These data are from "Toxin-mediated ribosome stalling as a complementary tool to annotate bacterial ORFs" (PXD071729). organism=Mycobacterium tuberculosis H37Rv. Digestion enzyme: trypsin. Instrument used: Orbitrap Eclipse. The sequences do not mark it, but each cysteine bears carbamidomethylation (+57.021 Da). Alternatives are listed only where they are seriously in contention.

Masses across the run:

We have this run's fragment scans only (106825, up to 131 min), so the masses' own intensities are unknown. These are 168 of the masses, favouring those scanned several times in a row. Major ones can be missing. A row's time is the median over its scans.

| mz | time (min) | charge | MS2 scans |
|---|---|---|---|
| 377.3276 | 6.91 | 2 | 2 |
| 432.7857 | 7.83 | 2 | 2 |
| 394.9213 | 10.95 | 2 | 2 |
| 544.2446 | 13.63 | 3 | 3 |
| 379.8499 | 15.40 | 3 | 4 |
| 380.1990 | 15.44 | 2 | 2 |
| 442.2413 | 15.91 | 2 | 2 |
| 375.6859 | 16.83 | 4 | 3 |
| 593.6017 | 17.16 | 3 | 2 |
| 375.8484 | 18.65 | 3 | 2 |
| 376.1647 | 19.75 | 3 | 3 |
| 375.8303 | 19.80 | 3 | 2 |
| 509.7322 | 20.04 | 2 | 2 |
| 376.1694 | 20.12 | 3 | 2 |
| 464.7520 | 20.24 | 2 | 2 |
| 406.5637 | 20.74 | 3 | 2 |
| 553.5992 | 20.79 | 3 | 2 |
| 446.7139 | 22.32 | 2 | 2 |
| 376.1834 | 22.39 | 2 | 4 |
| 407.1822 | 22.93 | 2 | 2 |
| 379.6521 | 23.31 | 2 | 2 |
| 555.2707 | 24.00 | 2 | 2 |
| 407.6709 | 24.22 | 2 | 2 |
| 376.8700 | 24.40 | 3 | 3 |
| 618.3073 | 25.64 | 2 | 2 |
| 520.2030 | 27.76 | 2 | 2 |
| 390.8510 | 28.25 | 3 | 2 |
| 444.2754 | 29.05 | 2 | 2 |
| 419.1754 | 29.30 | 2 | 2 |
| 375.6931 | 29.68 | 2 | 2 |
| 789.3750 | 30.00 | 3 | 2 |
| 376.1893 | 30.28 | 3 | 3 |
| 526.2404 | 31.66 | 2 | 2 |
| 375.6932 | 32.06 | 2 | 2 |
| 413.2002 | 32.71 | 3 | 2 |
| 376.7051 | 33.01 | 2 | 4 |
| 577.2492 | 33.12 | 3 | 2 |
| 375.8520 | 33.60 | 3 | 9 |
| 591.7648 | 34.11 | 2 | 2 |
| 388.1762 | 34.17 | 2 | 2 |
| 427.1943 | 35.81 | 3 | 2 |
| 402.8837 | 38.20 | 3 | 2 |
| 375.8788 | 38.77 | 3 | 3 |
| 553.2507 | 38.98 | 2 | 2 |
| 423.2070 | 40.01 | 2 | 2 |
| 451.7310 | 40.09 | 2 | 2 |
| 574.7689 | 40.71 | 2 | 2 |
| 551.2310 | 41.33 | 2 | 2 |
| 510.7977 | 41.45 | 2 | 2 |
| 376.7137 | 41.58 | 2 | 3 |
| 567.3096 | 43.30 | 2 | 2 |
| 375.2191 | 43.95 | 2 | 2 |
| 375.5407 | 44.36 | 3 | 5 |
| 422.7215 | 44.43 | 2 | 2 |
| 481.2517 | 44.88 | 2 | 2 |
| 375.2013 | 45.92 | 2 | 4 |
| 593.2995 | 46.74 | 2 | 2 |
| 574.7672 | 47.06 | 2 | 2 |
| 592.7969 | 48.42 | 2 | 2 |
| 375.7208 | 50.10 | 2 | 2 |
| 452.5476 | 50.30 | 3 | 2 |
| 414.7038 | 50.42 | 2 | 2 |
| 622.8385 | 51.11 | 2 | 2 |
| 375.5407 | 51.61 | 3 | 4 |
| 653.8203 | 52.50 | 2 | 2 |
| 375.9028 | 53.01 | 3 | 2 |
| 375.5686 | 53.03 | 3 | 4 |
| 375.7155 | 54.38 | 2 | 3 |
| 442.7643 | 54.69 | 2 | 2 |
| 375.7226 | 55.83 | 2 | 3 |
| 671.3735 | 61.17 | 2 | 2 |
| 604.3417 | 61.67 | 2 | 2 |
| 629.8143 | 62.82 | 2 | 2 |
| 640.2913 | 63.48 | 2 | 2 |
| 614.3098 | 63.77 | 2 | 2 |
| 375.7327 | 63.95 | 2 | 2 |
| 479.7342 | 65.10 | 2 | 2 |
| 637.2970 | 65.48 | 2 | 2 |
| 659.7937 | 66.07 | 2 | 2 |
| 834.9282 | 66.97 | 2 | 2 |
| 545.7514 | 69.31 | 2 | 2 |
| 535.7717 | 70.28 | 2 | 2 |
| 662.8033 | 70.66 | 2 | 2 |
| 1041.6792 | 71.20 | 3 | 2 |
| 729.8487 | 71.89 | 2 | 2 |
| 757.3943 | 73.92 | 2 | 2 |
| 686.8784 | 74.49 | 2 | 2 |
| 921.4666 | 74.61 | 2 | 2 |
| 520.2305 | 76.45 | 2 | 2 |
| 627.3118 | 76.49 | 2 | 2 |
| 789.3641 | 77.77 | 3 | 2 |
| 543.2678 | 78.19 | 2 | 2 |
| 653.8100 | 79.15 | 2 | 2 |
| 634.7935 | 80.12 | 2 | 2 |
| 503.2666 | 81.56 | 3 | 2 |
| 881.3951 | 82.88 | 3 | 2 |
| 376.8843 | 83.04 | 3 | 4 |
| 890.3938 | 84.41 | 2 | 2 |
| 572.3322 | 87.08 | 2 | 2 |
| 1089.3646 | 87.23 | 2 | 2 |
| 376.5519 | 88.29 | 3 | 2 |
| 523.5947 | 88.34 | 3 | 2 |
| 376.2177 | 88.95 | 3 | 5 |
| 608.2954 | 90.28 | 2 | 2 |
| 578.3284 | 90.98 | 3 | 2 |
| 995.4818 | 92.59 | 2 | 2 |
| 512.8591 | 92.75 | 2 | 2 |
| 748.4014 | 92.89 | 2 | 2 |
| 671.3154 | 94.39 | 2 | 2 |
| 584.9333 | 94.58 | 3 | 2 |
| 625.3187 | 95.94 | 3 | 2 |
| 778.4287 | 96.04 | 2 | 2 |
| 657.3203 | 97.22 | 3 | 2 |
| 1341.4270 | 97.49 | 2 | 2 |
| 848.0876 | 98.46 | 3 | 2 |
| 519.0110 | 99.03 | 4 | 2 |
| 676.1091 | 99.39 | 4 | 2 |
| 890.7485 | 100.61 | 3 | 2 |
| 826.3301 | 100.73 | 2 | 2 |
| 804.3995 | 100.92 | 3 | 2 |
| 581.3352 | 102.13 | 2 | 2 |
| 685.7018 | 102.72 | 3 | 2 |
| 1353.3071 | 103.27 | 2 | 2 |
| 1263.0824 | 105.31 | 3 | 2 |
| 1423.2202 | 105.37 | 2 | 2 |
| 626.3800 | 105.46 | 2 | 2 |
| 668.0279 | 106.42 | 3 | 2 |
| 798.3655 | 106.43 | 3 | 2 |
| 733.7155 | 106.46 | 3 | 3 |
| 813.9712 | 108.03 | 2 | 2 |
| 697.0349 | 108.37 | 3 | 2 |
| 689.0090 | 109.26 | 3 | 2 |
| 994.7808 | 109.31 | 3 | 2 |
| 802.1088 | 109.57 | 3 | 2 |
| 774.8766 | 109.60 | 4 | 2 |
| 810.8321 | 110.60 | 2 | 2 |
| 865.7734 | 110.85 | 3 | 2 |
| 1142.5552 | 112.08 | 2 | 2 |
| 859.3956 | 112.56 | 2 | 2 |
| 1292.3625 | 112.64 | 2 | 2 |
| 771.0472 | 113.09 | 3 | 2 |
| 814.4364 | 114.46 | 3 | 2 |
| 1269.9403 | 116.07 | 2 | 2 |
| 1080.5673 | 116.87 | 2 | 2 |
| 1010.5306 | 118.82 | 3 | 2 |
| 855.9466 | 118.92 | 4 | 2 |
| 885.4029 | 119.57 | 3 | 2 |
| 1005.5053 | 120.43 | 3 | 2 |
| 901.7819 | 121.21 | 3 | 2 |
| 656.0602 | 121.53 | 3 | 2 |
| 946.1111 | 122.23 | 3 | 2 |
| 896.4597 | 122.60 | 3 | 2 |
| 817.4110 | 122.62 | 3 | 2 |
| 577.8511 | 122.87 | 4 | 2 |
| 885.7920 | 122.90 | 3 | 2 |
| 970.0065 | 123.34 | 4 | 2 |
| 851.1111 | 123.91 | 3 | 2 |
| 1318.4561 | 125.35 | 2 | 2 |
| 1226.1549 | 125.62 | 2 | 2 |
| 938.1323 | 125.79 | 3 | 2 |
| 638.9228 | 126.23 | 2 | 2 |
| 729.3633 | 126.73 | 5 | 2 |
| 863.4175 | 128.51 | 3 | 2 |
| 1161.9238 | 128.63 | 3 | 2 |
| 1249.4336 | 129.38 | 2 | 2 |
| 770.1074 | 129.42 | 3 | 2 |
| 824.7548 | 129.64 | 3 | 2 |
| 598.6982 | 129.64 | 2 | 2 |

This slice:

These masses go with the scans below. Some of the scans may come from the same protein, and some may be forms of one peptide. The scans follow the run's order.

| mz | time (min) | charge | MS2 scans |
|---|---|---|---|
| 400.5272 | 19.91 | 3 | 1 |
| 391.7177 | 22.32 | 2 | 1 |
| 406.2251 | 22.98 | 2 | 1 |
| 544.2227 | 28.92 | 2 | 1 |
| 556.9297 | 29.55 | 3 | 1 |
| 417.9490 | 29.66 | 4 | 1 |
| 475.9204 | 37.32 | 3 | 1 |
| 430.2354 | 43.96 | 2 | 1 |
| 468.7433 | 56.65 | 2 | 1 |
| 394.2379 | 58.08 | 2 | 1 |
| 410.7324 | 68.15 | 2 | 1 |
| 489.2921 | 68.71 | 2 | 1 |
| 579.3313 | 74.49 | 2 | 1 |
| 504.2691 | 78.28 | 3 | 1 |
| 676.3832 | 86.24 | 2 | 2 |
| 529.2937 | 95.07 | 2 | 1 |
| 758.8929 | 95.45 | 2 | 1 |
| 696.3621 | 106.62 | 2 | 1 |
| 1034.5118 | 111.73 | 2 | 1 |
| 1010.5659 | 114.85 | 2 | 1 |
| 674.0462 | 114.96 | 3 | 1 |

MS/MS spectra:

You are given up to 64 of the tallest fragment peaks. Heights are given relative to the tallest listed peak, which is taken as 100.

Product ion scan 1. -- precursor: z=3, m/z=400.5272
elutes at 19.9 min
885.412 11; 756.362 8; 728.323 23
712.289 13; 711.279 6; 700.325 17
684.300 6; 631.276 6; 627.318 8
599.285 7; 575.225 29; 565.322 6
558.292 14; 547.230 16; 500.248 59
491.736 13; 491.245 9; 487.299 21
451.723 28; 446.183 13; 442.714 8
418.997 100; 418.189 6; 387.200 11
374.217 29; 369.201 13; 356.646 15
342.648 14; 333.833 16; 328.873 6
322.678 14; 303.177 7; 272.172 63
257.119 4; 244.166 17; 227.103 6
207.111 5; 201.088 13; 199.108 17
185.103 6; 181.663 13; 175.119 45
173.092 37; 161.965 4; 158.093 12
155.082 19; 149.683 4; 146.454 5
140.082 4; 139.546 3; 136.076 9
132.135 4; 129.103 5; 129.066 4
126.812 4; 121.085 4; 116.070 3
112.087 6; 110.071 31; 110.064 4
Interpretation: AEPEESREPR - confident, 99%
Protein: Uncharacterized RNA pseudouridine synthase Rv1711 (Rv1711, P9WHQ1)
Fragment ions: y1 at 175.119 | y2 at 272.172 | y5(2+) at 322.678 | y6(2+) at 387.200 | y7(2+) at 451.723 | y8(2+) at 500.248 | y8(3+) at 333.833 | b2 at 201.088 | y1-NH3 at 158.093 | y5-NH3 at 627.318 | y6-NH3 at 756.362 | y7-NH3 at 885.412 | y7-H2O(2+) at 442.714 | y8-H2O(2+) at 491.245 | y8-NH3(2+) at 491.736 | a2 at 173.092 | PEESRE internal at 728.323 | imm R-NH3 at 112.087
Apparently also in the isolation window: RCEEHLAGAR/3 at m/z 400.20, with y3 at 303.177 | y4 at 374.217 | b3 at 446.183 | y5 at 487.299 | b4 at 575.225 | b5 at 712.289

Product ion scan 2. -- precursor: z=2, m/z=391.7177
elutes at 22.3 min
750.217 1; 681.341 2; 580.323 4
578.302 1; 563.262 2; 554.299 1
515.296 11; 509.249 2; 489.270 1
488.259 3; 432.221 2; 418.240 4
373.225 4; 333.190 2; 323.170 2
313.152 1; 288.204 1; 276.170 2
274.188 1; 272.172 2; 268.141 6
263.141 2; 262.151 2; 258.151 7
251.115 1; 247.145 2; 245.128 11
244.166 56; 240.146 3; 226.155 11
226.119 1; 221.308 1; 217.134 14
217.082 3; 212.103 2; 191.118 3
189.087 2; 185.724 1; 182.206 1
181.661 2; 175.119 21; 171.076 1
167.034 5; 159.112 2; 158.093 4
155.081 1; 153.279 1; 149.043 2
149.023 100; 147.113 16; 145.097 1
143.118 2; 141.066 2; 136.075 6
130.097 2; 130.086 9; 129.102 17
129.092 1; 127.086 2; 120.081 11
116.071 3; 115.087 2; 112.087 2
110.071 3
Interpretation: [Gln->pyro-Glu]-QRPGSVR - fairly confident, 95%
Protein: Uncharacterized RNA pseudouridine synthase Rv1711 (Rv1711, P9WHQ1)
Fragment ions: y1 at 175.119 | y2 at 274.188 | y4 at 418.240 | y5 at 515.296 | y5(2+) at 258.151 | b2 at 268.141 | b5 at 509.249 | y1-NH3 at 158.093 | b2-NH3 at 251.115 | a2 at 240.146 | imm R-NH3 at 112.087

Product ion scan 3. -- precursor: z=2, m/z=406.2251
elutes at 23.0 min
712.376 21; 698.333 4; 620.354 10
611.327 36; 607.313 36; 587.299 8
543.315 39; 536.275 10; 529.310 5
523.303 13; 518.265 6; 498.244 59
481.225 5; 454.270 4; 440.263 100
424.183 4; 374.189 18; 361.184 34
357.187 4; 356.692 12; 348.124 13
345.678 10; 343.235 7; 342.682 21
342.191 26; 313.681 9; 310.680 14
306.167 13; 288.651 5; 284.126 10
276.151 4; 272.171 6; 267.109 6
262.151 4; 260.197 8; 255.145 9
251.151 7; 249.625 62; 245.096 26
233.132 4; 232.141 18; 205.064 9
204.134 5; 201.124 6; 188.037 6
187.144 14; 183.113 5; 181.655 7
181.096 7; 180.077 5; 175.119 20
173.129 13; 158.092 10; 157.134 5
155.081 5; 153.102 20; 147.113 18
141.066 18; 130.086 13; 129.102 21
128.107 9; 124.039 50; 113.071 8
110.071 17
Interpretation: VTLHEGR - confident, 99%
Protein: Uncharacterized RNA pseudouridine synthase Rv1711 (Rv1711, P9WHQ1)
Fragment ions: y1 at 175.119 | y2 at 232.141 | y3 at 361.184 | y4 at 498.244 | y4(2+) at 249.625 | y5 at 611.327 | y5(2+) at 306.167 | y6 at 712.376 | y6(2+) at 356.692 | b2 at 201.124 | y1-NH3 at 158.092 | b2-H2O at 183.113 | a2 at 173.129 | imm H at 110.071

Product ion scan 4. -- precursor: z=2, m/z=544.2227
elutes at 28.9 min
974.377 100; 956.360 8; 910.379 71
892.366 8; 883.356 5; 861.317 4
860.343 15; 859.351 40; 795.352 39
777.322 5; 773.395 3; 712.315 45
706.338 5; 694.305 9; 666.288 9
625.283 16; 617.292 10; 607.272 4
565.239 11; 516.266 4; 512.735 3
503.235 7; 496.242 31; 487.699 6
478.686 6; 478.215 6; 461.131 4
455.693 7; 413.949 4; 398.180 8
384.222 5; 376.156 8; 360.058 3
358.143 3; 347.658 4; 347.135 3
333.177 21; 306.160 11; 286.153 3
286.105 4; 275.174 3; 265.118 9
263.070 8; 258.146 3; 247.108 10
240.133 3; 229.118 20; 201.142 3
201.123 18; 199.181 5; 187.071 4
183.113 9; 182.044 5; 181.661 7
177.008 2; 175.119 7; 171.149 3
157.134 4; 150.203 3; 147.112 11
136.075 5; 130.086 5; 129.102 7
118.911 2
Interpretation: EYETSGDMR - fairly confident, 90%
Protein: Conserved protein (Rv1977, O53978)
Fragment ions: y1 at 175.119 | y2 at 306.160 | y5 at 565.239 | y6 at 666.288 | y7-H2O at 777.322 | a2 at 265.118 | imm Y at 136.075
Apparently also in the isolation window: IDM[Oxidation]SEYGEK/2 at m/z 544.23, with y1 at 147.112 | b2 at 229.118 | y3 at 333.177 | b3 at 376.156 | y4 at 496.242 | y5 at 625.283 | y6 at 712.315 | y7 at 859.351 | y8 at 974.377

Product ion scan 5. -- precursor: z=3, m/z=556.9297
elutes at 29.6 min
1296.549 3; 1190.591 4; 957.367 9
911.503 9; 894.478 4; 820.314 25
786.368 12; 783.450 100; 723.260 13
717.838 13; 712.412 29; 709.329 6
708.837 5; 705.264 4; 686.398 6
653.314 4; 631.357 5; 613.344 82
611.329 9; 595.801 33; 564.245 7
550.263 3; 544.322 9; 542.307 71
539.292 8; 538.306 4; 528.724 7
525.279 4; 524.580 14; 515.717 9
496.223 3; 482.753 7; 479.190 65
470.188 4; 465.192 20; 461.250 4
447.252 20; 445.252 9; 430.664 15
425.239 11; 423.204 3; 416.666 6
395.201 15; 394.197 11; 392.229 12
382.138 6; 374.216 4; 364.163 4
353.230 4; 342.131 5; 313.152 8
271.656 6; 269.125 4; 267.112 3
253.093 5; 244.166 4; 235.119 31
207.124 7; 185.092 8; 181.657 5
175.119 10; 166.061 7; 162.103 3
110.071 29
Interpretation: PHEDPEDHVAPAAQR - confident, 99%
Protein: UPF0301 protein Rv0038 (Rv0038, P9WFK5)
Fragment ions: y1 at 175.119 | y3 at 374.216 | y4 at 445.252 | y5 at 542.307 | y5(2+) at 271.656 | y6 at 613.344 | y7 at 712.412 | y8(2+) at 425.239 | y9(2+) at 482.753 | y11 at 1190.591 | y11(2+) at 595.801 | y12(2+) at 653.314 | y13(2+) at 717.838 | y14(2+) at 786.368 | y14(3+) at 524.580 | b2 at 235.119 | b3 at 364.163 | b4 at 479.190 | b7 at 820.314 | b8 at 957.367 | b9(2+) at 528.724 | b10(2+) at 564.245 | y5-NH3 at 525.279 | y13-H2O(2+) at 708.837 | y13-NH3(2+) at 709.329 | b8-H2O(2+) at 470.188 | a2 at 207.124 | DH internal at 253.093 | HE internal at 267.112 | EDP internal at 342.131 | HED internal at 382.138 | imm H at 110.071

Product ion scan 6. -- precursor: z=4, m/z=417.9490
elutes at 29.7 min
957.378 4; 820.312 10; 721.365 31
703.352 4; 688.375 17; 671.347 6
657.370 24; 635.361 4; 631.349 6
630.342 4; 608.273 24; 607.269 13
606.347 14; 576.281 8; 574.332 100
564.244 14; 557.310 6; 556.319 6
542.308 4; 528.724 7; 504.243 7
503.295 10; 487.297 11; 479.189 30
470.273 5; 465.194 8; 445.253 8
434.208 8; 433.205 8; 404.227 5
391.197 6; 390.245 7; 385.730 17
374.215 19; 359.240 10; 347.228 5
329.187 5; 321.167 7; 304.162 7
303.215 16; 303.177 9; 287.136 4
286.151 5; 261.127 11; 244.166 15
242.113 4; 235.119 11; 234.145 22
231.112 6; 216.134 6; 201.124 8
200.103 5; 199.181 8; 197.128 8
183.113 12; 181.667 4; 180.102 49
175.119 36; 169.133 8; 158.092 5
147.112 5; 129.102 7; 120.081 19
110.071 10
Same neutral mass as scan 5, at another charge and at about the same time. Shared peaks include that scan's b7, b8, b9(2+), b10(2+), y1, y3, y4 and y5.
Interpretation: PHEDPEDHVAPAAQR - confident, 99%
Protein: UPF0301 protein Rv0038 (Rv0038, P9WFK5)
Fragment ions: y1 at 175.119 | y2 at 303.177 | y3 at 374.215 | y4 at 445.253 | y5 at 542.308 | b2 at 235.119 | b4 at 479.189 | b7 at 820.312 | b8 at 957.378 | b9(2+) at 528.724 | b10(2+) at 564.244 | y1-NH3 at 158.092 | y2-NH3 at 286.151 | imm H at 110.071

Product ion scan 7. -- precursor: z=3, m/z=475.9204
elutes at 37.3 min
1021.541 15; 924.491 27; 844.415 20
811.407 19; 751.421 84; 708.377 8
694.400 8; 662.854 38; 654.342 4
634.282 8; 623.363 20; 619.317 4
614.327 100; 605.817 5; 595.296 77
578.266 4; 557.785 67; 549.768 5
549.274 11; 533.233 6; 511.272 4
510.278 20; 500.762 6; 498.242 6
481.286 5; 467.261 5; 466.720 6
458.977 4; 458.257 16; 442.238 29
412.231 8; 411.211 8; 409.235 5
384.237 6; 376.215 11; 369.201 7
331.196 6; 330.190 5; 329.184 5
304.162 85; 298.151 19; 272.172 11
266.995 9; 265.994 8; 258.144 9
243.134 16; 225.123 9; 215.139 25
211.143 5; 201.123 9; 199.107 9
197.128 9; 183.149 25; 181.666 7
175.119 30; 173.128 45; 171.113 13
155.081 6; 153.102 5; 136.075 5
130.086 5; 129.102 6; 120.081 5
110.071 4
Interpretation: TPINRPLTNDER - confident, 99%
Protein: Probable PhiRv1 phage protein (Rv1579c, O06611)
Fragment ions: y1 at 175.119 | y2 at 304.162 | y4 at 533.233 | y5 at 634.282 | y7 at 844.415 | y8(2+) at 500.762 | y9(2+) at 557.785 | y10(2+) at 614.327 | y11(2+) at 662.854 | y11(3+) at 442.238 | b2 at 199.107 | y9-NH3(2+) at 549.274 | y10-NH3(2+) at 605.817 | y11-NH3(2+) at 654.342 | b6-H2O(2+) at 331.196 | a2 at 171.113 | INR internal at 384.237 | PINR internal at 481.286
Apparently also in the isolation window: SLGAITHPR/2 at m/z 476.27, with b2 at 201.123 | b3 at 258.144 | y2 at 272.172 | b4 at 329.184 | y4 at 510.278 | y5 at 623.363 | y6 at 694.400 | y7 at 751.421

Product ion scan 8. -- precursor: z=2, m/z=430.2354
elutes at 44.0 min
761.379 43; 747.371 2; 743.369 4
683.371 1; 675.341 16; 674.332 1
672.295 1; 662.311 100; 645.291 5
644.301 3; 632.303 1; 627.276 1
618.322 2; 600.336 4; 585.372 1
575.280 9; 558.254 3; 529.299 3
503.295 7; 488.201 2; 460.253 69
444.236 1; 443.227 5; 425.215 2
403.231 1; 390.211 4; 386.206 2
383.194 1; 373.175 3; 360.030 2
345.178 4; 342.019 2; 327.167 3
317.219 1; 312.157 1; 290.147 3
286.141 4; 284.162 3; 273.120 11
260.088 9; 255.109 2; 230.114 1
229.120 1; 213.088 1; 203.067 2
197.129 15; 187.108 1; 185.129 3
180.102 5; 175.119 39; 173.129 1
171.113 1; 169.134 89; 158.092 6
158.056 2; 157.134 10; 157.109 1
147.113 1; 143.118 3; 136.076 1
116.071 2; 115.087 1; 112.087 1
Interpretation: ALGDLSAGR - confident, 99%
Protein: Probable alcohol dehydrogenase AdhA (adhA, P9WQC1)
Fragment ions: y1 at 175.119 | y4 at 390.211 | y5 at 503.295 | y6 at 618.322 | y7 at 675.341 | b2 at 185.129 | y1-H2O at 157.109 | y1-NH3 at 158.092 | y8-NH3(2+) at 386.206 | a2 at 157.134 | imm R-NH3 at 112.087
Apparently also in the isolation window: LM[Oxidation]APDVAK/2 at m/z 430.73, with y1 at 147.113 | y3 at 317.219 | y5 at 529.299 | y6 at 600.336 | y7 at 747.371

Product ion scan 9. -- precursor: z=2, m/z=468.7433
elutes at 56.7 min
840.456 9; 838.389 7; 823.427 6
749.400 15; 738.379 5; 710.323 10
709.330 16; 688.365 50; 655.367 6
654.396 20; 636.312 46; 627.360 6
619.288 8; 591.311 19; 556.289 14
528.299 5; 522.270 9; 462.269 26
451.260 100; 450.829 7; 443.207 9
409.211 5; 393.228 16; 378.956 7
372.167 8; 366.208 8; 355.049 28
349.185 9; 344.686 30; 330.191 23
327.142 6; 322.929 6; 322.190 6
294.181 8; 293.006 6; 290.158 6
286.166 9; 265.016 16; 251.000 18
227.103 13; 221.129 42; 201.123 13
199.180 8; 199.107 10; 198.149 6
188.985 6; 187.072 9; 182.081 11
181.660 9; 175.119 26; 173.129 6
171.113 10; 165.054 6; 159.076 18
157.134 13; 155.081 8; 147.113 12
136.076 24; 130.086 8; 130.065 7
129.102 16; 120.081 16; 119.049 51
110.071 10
Interpretation: TFPEISSR - fairly confident, 85%
Protein: Conserved protein (Rv1977, O53978)
Fragment ions: y1 at 175.119 | y3 at 349.185 | y4 at 462.269 | y5 at 591.311 | y6 at 688.365 | y6(2+) at 344.686 | y7-H2O(2+) at 409.211 | a2 at 221.129 | imm F at 120.081

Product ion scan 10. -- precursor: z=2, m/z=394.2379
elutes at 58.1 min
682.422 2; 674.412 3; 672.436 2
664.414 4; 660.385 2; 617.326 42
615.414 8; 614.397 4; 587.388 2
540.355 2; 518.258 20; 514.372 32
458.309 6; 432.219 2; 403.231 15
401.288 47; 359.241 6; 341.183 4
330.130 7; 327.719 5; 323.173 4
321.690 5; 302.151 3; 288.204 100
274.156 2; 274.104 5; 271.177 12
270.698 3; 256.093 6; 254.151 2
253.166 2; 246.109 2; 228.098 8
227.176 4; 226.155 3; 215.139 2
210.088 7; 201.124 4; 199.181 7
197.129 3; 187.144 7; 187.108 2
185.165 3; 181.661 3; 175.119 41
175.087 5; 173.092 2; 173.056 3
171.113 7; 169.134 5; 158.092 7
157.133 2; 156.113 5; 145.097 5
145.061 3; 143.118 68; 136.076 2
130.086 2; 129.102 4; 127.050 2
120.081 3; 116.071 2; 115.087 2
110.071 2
Interpretation: DGTLILR - confident, 99%
Protein: Probable PhiRv1 phage protein (Rv1579c, O06611)
Fragment ions: y1 at 175.119 | y2 at 288.204 | y3 at 401.288 | y4 at 514.372 | y5 at 615.414 | y6 at 672.436 | b2 at 173.056 | b3 at 274.104 | y1-NH3 at 158.092 | y2-NH3 at 271.177 | y6-H2O(2+) at 327.719 | b3-H2O at 256.093 | a2 at 145.061 | a3 at 246.109 | TL-CO internal at 187.144 | TL-H2O internal at 197.129 | LI-CO internal at 199.181 | TL internal at 215.139 | LI internal at 227.176

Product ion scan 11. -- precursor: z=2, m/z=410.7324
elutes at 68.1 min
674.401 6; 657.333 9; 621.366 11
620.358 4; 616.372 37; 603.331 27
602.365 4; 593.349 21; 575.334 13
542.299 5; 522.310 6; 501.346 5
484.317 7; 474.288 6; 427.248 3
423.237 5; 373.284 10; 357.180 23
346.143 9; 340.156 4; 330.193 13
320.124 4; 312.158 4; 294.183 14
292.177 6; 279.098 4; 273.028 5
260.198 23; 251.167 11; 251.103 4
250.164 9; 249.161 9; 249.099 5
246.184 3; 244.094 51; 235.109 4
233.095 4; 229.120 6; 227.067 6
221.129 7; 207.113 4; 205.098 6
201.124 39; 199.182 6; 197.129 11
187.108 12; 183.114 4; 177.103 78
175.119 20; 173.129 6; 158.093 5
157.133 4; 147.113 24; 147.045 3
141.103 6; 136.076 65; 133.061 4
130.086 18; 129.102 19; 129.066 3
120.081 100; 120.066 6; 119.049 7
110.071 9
Interpretation: GFDQILK - confident, 99%
Protein: Conserved protein (Rv1977, O53978)
Fragment ions: y1 at 147.113 | y2 at 260.198 | y3 at 373.284 | y4 at 501.346 | y5 at 616.372 | b2 at 205.098 | b3 at 320.124 | y1-H2O at 129.102 | y1-NH3 at 130.086 | y4-NH3 at 484.317 | b6-NH3 at 657.333 | a2 at 177.103 | DQI internal at 357.180 | imm F at 120.081

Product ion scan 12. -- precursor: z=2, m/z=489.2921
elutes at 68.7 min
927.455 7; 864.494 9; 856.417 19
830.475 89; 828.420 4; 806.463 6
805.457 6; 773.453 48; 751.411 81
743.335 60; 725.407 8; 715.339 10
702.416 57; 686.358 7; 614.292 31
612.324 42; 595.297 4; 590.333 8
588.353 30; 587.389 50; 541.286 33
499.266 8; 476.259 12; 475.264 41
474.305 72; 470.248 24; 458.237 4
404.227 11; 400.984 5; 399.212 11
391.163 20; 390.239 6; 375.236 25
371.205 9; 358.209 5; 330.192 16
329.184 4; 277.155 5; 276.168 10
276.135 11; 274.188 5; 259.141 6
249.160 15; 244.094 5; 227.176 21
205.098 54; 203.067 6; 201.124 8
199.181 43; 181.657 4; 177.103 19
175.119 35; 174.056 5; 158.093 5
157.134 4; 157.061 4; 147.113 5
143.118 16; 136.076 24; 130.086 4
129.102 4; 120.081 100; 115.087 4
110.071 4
Interpretation: LLYLASAAR - confident, 99%
Protein: Conserved protein (Rv1977, O53978)
Fragment ions: y1 at 175.119 | y4 at 404.227 | y5 at 475.264 | y6 at 588.353 | y7 at 751.411 | y8 at 864.494 | b2 at 227.176 | b3 at 390.239 | y1-NH3 at 158.093 | y5-NH3 at 458.237 | a2 at 199.181 | imm Y at 136.076
Apparently also in the isolation window: RVDQDELAAASHR/3 at m/z 489.91, with b3 at 371.205 | y3 at 399.212 | y4 at 470.248 | b4 at 499.266 | y5 at 541.286 | y6 at 612.324 | b5 at 614.292 | y7 at 725.407 | b6 at 743.335 | b7 at 856.417 | b8 at 927.455

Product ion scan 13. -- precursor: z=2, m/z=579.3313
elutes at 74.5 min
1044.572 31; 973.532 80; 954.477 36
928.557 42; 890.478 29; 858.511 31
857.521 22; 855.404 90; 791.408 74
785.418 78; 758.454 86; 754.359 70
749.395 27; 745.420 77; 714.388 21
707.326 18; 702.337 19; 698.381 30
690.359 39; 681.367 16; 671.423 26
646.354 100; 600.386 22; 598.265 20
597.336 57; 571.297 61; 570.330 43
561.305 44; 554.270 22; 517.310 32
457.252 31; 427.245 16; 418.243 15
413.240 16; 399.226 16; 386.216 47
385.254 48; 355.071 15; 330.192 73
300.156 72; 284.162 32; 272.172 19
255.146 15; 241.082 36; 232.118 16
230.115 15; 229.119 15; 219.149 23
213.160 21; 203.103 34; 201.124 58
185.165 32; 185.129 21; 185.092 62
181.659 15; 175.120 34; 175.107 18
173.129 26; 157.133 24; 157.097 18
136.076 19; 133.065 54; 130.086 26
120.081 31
Interpretation: IADLVEVAATR - confident, 99%
Protein: Probable fatty-acid-CoA ligase FadD7 (Fatty-acid-CoA synthetase) (Fatty-acid-CoA synthase) (fadD7, O07169)
Fragment ions: y1 at 175.120 | y4 at 418.243 | y5 at 517.310 | y6 at 646.354 | y7 at 745.420 | y8 at 858.511 | y9 at 973.532 | y10 at 1044.572 | b2 at 185.129 | b3 at 300.156 | b4 at 413.240 | a2 at 157.133 | precursor-H2O(2+) at 570.330 | ADLV internal at 399.226

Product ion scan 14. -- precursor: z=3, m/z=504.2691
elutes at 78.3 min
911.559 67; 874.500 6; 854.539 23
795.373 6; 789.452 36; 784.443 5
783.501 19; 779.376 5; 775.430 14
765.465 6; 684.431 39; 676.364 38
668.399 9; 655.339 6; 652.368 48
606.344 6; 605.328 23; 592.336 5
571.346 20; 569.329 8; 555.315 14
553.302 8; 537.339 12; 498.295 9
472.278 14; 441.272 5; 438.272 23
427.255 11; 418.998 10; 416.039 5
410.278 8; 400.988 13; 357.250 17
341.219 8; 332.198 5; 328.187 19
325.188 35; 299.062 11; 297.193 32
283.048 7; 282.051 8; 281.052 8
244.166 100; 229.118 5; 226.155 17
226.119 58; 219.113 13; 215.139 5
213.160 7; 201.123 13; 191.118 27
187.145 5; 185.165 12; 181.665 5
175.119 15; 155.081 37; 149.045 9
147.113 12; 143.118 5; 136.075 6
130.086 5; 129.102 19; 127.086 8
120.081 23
Interpretation: VEVDGHVVTELGTR - fairly confident, 90%
Protein: Uncharacterized RNA pseudouridine synthase Rv1711 (Rv1711, P9WHQ1)
Fragment ions: y1 at 175.119 | y6 at 676.364 | y7 at 775.430 | y8 at 874.500 | b2 at 229.118 | b3 at 328.187 | a2 at 201.123

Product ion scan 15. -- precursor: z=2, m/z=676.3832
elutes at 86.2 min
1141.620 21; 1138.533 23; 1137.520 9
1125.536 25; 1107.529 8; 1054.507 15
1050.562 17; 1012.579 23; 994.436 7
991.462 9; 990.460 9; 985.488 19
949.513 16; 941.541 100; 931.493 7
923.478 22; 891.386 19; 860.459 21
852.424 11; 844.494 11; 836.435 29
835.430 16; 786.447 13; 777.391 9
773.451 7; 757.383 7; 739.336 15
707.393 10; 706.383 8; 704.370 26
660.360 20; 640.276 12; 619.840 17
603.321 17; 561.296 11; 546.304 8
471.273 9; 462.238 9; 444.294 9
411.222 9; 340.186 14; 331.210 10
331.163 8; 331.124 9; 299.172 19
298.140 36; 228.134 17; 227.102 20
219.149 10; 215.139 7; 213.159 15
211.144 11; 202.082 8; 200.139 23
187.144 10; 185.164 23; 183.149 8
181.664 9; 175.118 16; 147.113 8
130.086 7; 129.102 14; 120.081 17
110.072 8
Interpretation: LPEAPALVVTADR - confident, 99%
Protein: Probable fatty-acid-CoA ligase FadD7 (Fatty-acid-CoA synthetase) (Fatty-acid-CoA synthase) (fadD7, O07169)
Fragment ions: y1 at 175.118 | y5 at 561.296 | y6 at 660.360 | y7 at 773.451 | y8 at 844.494 | y9 at 941.541 | y9(2+) at 471.273 | y10 at 1012.579 | y11 at 1141.620 | y12(2+) at 619.840 | b2 at 211.144 | b3 at 340.186 | b4 at 411.222 | a2 at 183.149 | PEA internal at 298.140
Apparently also in the isolation window: NLAMALVGDHPGAS/2 at m/z 676.84, with b2 at 228.134 | b3 at 299.172 | y4 at 331.163 | y8 at 739.336 | y9 at 852.424 | y12 at 1125.536

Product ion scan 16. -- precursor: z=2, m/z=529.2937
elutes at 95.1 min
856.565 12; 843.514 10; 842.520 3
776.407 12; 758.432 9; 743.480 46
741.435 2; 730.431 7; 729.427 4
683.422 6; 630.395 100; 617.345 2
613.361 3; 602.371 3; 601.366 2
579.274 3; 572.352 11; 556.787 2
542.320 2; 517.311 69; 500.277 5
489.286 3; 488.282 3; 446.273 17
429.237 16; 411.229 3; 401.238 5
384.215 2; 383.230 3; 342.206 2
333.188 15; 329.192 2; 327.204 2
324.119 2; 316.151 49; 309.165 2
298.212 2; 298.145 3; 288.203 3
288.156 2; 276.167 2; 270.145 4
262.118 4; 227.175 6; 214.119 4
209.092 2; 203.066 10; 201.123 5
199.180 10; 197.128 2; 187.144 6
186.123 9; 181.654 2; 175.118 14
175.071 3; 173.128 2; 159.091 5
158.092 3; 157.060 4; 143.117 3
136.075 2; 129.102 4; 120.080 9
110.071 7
Interpretation: ADLWGQVLR - fairly confident, 90%
Protein: UPF0301 protein Rv0038 (Rv0038, P9WFK5)
Fragment ions: y1 at 175.118 | y2 at 288.203 | y5 at 572.352 | y6 at 758.432 | y1-NH3 at 158.092 | imm W at 159.091
Apparently also in the isolation window: SDLLIALGTR/2 at m/z 529.81, with b2 at 203.066 | y2 at 276.167 | b3 at 316.151 | y3 at 333.188 | b4 at 429.237 | y4 at 446.273 | y5 at 517.311 | b5 at 542.320 | y6 at 630.395 | y7 at 743.480 | y8 at 856.565

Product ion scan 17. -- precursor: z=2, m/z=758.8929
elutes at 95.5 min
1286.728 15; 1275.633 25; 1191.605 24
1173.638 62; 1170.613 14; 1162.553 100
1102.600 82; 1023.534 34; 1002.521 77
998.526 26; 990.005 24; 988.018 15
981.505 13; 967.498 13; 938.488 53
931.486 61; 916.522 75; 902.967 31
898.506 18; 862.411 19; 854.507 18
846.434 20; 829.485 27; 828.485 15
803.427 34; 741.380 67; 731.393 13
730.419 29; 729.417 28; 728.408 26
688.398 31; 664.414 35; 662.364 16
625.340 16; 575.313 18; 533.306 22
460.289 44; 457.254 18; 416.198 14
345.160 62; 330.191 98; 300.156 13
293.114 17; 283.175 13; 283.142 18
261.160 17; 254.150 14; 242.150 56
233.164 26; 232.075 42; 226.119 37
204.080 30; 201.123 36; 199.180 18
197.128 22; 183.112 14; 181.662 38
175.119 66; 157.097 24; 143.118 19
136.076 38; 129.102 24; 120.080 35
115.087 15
Interpretation: AGLLCAQDLDTALR - confident, 99%
Protein: Conserved protein (Rv1977, O53978)
Fragment ions: y1 at 175.119 | y4 at 460.289 | y5 at 575.313 | y6 at 688.398 | y7 at 803.427 | y8 at 931.486 | y9 at 1002.521 | y10 at 1162.553 | y11 at 1275.633 | b3 at 242.150
Apparently also in the isolation window: CALAWSVQTAALAR/2 at m/z 759.40, with b2 at 232.075 | b3 at 345.160 | b4 at 416.198 | y7 at 730.419 | y8 at 829.485 | y9 at 916.522 | y10 at 1102.600 | y11 at 1173.638 | y12 at 1286.728

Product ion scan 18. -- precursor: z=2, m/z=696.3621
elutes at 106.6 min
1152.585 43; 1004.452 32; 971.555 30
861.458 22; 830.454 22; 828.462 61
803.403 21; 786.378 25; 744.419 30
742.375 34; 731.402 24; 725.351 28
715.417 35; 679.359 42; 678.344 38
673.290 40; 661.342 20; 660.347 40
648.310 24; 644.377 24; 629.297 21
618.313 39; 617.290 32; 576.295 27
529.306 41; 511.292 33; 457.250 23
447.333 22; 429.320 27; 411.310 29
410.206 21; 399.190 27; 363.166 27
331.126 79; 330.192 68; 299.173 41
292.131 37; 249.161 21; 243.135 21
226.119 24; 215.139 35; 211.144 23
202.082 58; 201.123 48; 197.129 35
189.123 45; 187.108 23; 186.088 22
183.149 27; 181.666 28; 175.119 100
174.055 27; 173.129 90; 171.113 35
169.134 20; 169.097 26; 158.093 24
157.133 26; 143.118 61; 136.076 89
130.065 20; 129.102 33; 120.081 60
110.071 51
Interpretation: SNEIGQLYQAVGL - fairly confident, 90%
Protein: Uncharacterized RNA pseudouridine synthase Rv1711 (Rv1711, P9WHQ1)
Fragment ions: y2 at 189.123 | b2 at 202.082 | b3 at 331.126 | b6 at 629.297 | b7 at 742.375 | y2-H2O at 171.113 | b7-NH3 at 725.351 | imm Y at 136.076

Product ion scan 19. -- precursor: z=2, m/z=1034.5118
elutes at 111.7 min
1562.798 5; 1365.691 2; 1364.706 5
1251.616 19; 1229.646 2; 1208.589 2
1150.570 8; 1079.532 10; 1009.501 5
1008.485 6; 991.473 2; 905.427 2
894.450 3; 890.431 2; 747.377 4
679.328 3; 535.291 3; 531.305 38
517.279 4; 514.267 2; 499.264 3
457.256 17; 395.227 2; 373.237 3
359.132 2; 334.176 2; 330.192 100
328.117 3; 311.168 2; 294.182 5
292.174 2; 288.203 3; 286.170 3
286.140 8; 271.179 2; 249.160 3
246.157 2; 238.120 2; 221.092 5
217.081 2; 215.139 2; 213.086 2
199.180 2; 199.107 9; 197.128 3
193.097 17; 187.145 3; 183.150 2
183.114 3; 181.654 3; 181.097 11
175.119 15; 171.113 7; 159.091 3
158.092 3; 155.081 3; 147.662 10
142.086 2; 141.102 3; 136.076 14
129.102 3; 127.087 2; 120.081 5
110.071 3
Interpretation: GYLGDPTITAANFTDGWLR - confident, 99%
Protein: Probable fatty-acid-CoA ligase FadD7 (Fatty-acid-CoA synthetase) (Fatty-acid-CoA synthase) (fadD7, O07169)
Fragment ions: y1 at 175.119 | y2 at 288.203 | y4 at 531.305 | y6 at 747.377 | y7 at 894.450 | y8 at 1008.485 | y9 at 1079.532 | y10 at 1150.570 | y11 at 1251.616 | y12 at 1364.706 | y14 at 1562.798 | b2 at 221.092 | b3 at 334.176 | y1-NH3 at 158.092 | y2-NH3 at 271.179 | y3-NH3 at 457.256 | y8-NH3 at 991.473 | a2 at 193.097 | LG internal at 171.113 | PT-H2O internal at 181.097 | TI-CO internal at 187.145 | TI-H2O internal at 197.128 | PT internal at 199.107 | DP internal at 213.086 | TI internal at 215.139 | TD internal at 217.081 | LGD internal at 286.140 | imm F at 120.081 | imm Y at 136.076 | imm W at 159.091

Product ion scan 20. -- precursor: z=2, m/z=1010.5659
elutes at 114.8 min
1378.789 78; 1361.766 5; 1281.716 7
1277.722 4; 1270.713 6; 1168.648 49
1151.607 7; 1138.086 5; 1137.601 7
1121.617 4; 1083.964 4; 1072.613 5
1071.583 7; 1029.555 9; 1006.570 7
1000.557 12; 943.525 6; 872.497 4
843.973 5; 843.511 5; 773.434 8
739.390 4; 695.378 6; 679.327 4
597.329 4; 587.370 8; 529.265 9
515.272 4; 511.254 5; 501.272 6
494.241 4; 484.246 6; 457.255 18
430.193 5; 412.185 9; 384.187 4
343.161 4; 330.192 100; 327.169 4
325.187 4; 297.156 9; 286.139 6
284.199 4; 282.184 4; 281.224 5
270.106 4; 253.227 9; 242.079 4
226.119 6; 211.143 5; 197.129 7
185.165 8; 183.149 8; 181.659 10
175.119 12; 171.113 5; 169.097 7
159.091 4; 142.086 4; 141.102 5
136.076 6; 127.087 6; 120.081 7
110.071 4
Interpretation: IVGSDGLPLPAGAVGEIWLR - confident, 99%
Protein: Probable fatty-acid-CoA ligase FadD7 (Fatty-acid-CoA synthetase) (Fatty-acid-CoA synthase) (fadD7, O07169)
Fragment ions: y1 at 175.119 | y4 at 587.370 | y6 at 773.434 | y7 at 872.497 | y8 at 943.525 | y9 at 1000.557 | y10 at 1071.583 | y11 at 1168.648 | y12 at 1281.716 | y13 at 1378.789 | b6 at 529.265 | b8 at 739.390 | y3-NH3 at 457.255 | y11-NH3 at 1151.607 | y13-NH3 at 1361.766 | b6-H2O at 511.254 | a2 at 185.165 | PA-CO internal at 141.102 | PA internal at 169.097 | GL internal at 171.113 | LP-CO internal at 183.149 | LP internal at 211.143 | PAG internal at 226.119 | LPA internal at 282.184 | DGL internal at 286.139 | PAGA internal at 297.156 | imm W at 159.091

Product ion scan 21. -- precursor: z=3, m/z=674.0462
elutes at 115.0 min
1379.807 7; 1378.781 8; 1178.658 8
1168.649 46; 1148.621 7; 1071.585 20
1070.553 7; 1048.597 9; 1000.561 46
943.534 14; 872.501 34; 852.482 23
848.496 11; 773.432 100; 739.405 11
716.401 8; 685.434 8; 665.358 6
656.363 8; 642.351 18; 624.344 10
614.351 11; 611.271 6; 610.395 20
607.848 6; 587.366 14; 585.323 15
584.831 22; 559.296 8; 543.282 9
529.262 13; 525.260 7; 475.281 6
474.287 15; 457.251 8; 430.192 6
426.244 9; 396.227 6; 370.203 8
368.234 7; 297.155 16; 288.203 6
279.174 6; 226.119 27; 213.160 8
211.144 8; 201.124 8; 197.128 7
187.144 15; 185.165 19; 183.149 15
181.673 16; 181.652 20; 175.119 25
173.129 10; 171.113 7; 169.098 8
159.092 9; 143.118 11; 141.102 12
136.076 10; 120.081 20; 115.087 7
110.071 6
The same neutral mass as scan 20, in a different charge state and at about the same time. Shared peaks include that scan's y4, y6, y7, y8, y9, y10, y11 and y13.
Interpretation: IVGSDGLPLPAGAVGEIWLR - confident, 99%
Protein: Probable fatty-acid-CoA ligase FadD7 (Fatty-acid-CoA synthetase) (Fatty-acid-CoA synthase) (fadD7, O07169)
Fragment ions: y1 at 175.119 | y2 at 288.203 | y3 at 474.287 | y4 at 587.366 | y5 at 716.401 | y6 at 773.432 | y7 at 872.501 | y8 at 943.534 | y9 at 1000.561 | y10 at 1071.585 | y11 at 1168.649 | y11(2+) at 584.831 | y13 at 1378.781 | b2 at 213.160 | b6 at 529.262 | b7 at 642.351 | b8 at 739.405 | b9 at 852.482 | b13 at 1148.621 | y3-NH3 at 457.251 | b7-H2O at 624.344 | a2 at 185.165 | a7 at 614.351 | PA-CO internal at 141.102 | GL-CO internal at 143.118 | PA internal at 169.098 | GL internal at 171.113 | LP-CO internal at 183.149 | LP internal at 211.144 | PAG internal at 226.119 | PAGA internal at 297.155 | PAGAV internal at 396.227 | imm W at 159.092

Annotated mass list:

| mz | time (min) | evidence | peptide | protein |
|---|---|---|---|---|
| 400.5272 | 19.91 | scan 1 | AEPEESREPR | Rv1711 |
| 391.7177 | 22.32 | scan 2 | [Gln->pyro-Glu]-QRPGSVR | Rv1711 |
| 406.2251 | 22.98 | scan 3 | VTLHEGR | Rv1711 |
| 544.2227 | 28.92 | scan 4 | EYETSGDMR | Conserved protein (O53978) |
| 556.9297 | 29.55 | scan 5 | PHEDPEDHVAPAAQR | Rv0038 |
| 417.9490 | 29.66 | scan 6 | PHEDPEDHVAPAAQR | Rv0038 |
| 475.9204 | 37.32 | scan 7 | TPINRPLTNDER | Probable PhiRv1 phage protein (O06611) |
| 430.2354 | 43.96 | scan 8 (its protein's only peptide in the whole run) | ALGDLSAGR | adhA (rests on one peptide) |
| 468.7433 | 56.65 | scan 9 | TFPEISSR | Conserved protein (O53978) |
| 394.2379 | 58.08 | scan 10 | DGTLILR | Probable PhiRv1 phage protein (O06611) |
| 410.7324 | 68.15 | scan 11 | GFDQILK | Conserved protein (O53978) |
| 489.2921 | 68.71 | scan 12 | LLYLASAAR | Conserved protein (O53978) |
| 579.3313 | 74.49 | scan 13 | IADLVEVAATR | fadD7 |
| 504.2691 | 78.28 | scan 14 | VEVDGHVVTELGTR | Rv1711 |
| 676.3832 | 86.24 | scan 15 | LPEAPALVVTADR | fadD7 |
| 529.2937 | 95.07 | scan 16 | ADLWGQVLR | Rv0038 |
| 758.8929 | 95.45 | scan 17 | AGLLCAQDLDTALR | Conserved protein (O53978) |
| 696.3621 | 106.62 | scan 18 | SNEIGQLYQAVGL | Rv1711 |
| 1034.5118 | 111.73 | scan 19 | GYLGDPTITAANFTDGWLR | fadD7 |
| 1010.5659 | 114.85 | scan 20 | IVGSDGLPLPAGAVGEIWLR | fadD7 |
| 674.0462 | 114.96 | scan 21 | IVGSDGLPLPAGAVGEIWLR | fadD7 |

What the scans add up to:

- Scans 1, 2, 3, 14 and 18: 5 peptides of Uncharacterized RNA pseudouridine synthase Rv1711 (Rv1711, P9WHQ1). These scans cover residues 3-12, 40-53, 195-201, 232-238 and 242-254 of its 254 residues.
- Scans 4, 9, 11, 12 and 17: 5 peptides of Conserved protein (Rv1977, O53978). These scans cover residues 11-18, 37-43, 56-64, 190-203 and 228-236 of its 348 residues.
- Scans 5, 6 and 16: 2 peptides of UPF0301 protein Rv0038 (Rv0038, P9WFK5). These scans cover residues 4-18 and 175-183 of its 202 residues.
- Scans 7 and 10: 2 peptides of Probable PhiRv1 phage protein (Rv1579c, O06611). These scans cover residues 2-13 and 45-51 of its 104 residues.
- Scans 13, 15, 19, 20 and 21: 4 peptides of Probable fatty-acid-CoA ligase FadD7 (Fatty-acid-CoA synthetase) (Fatty-acid-CoA synthase) (fadD7, O07169). These scans cover residues 9-32, 358-377 and 384-402 of its 525 residues.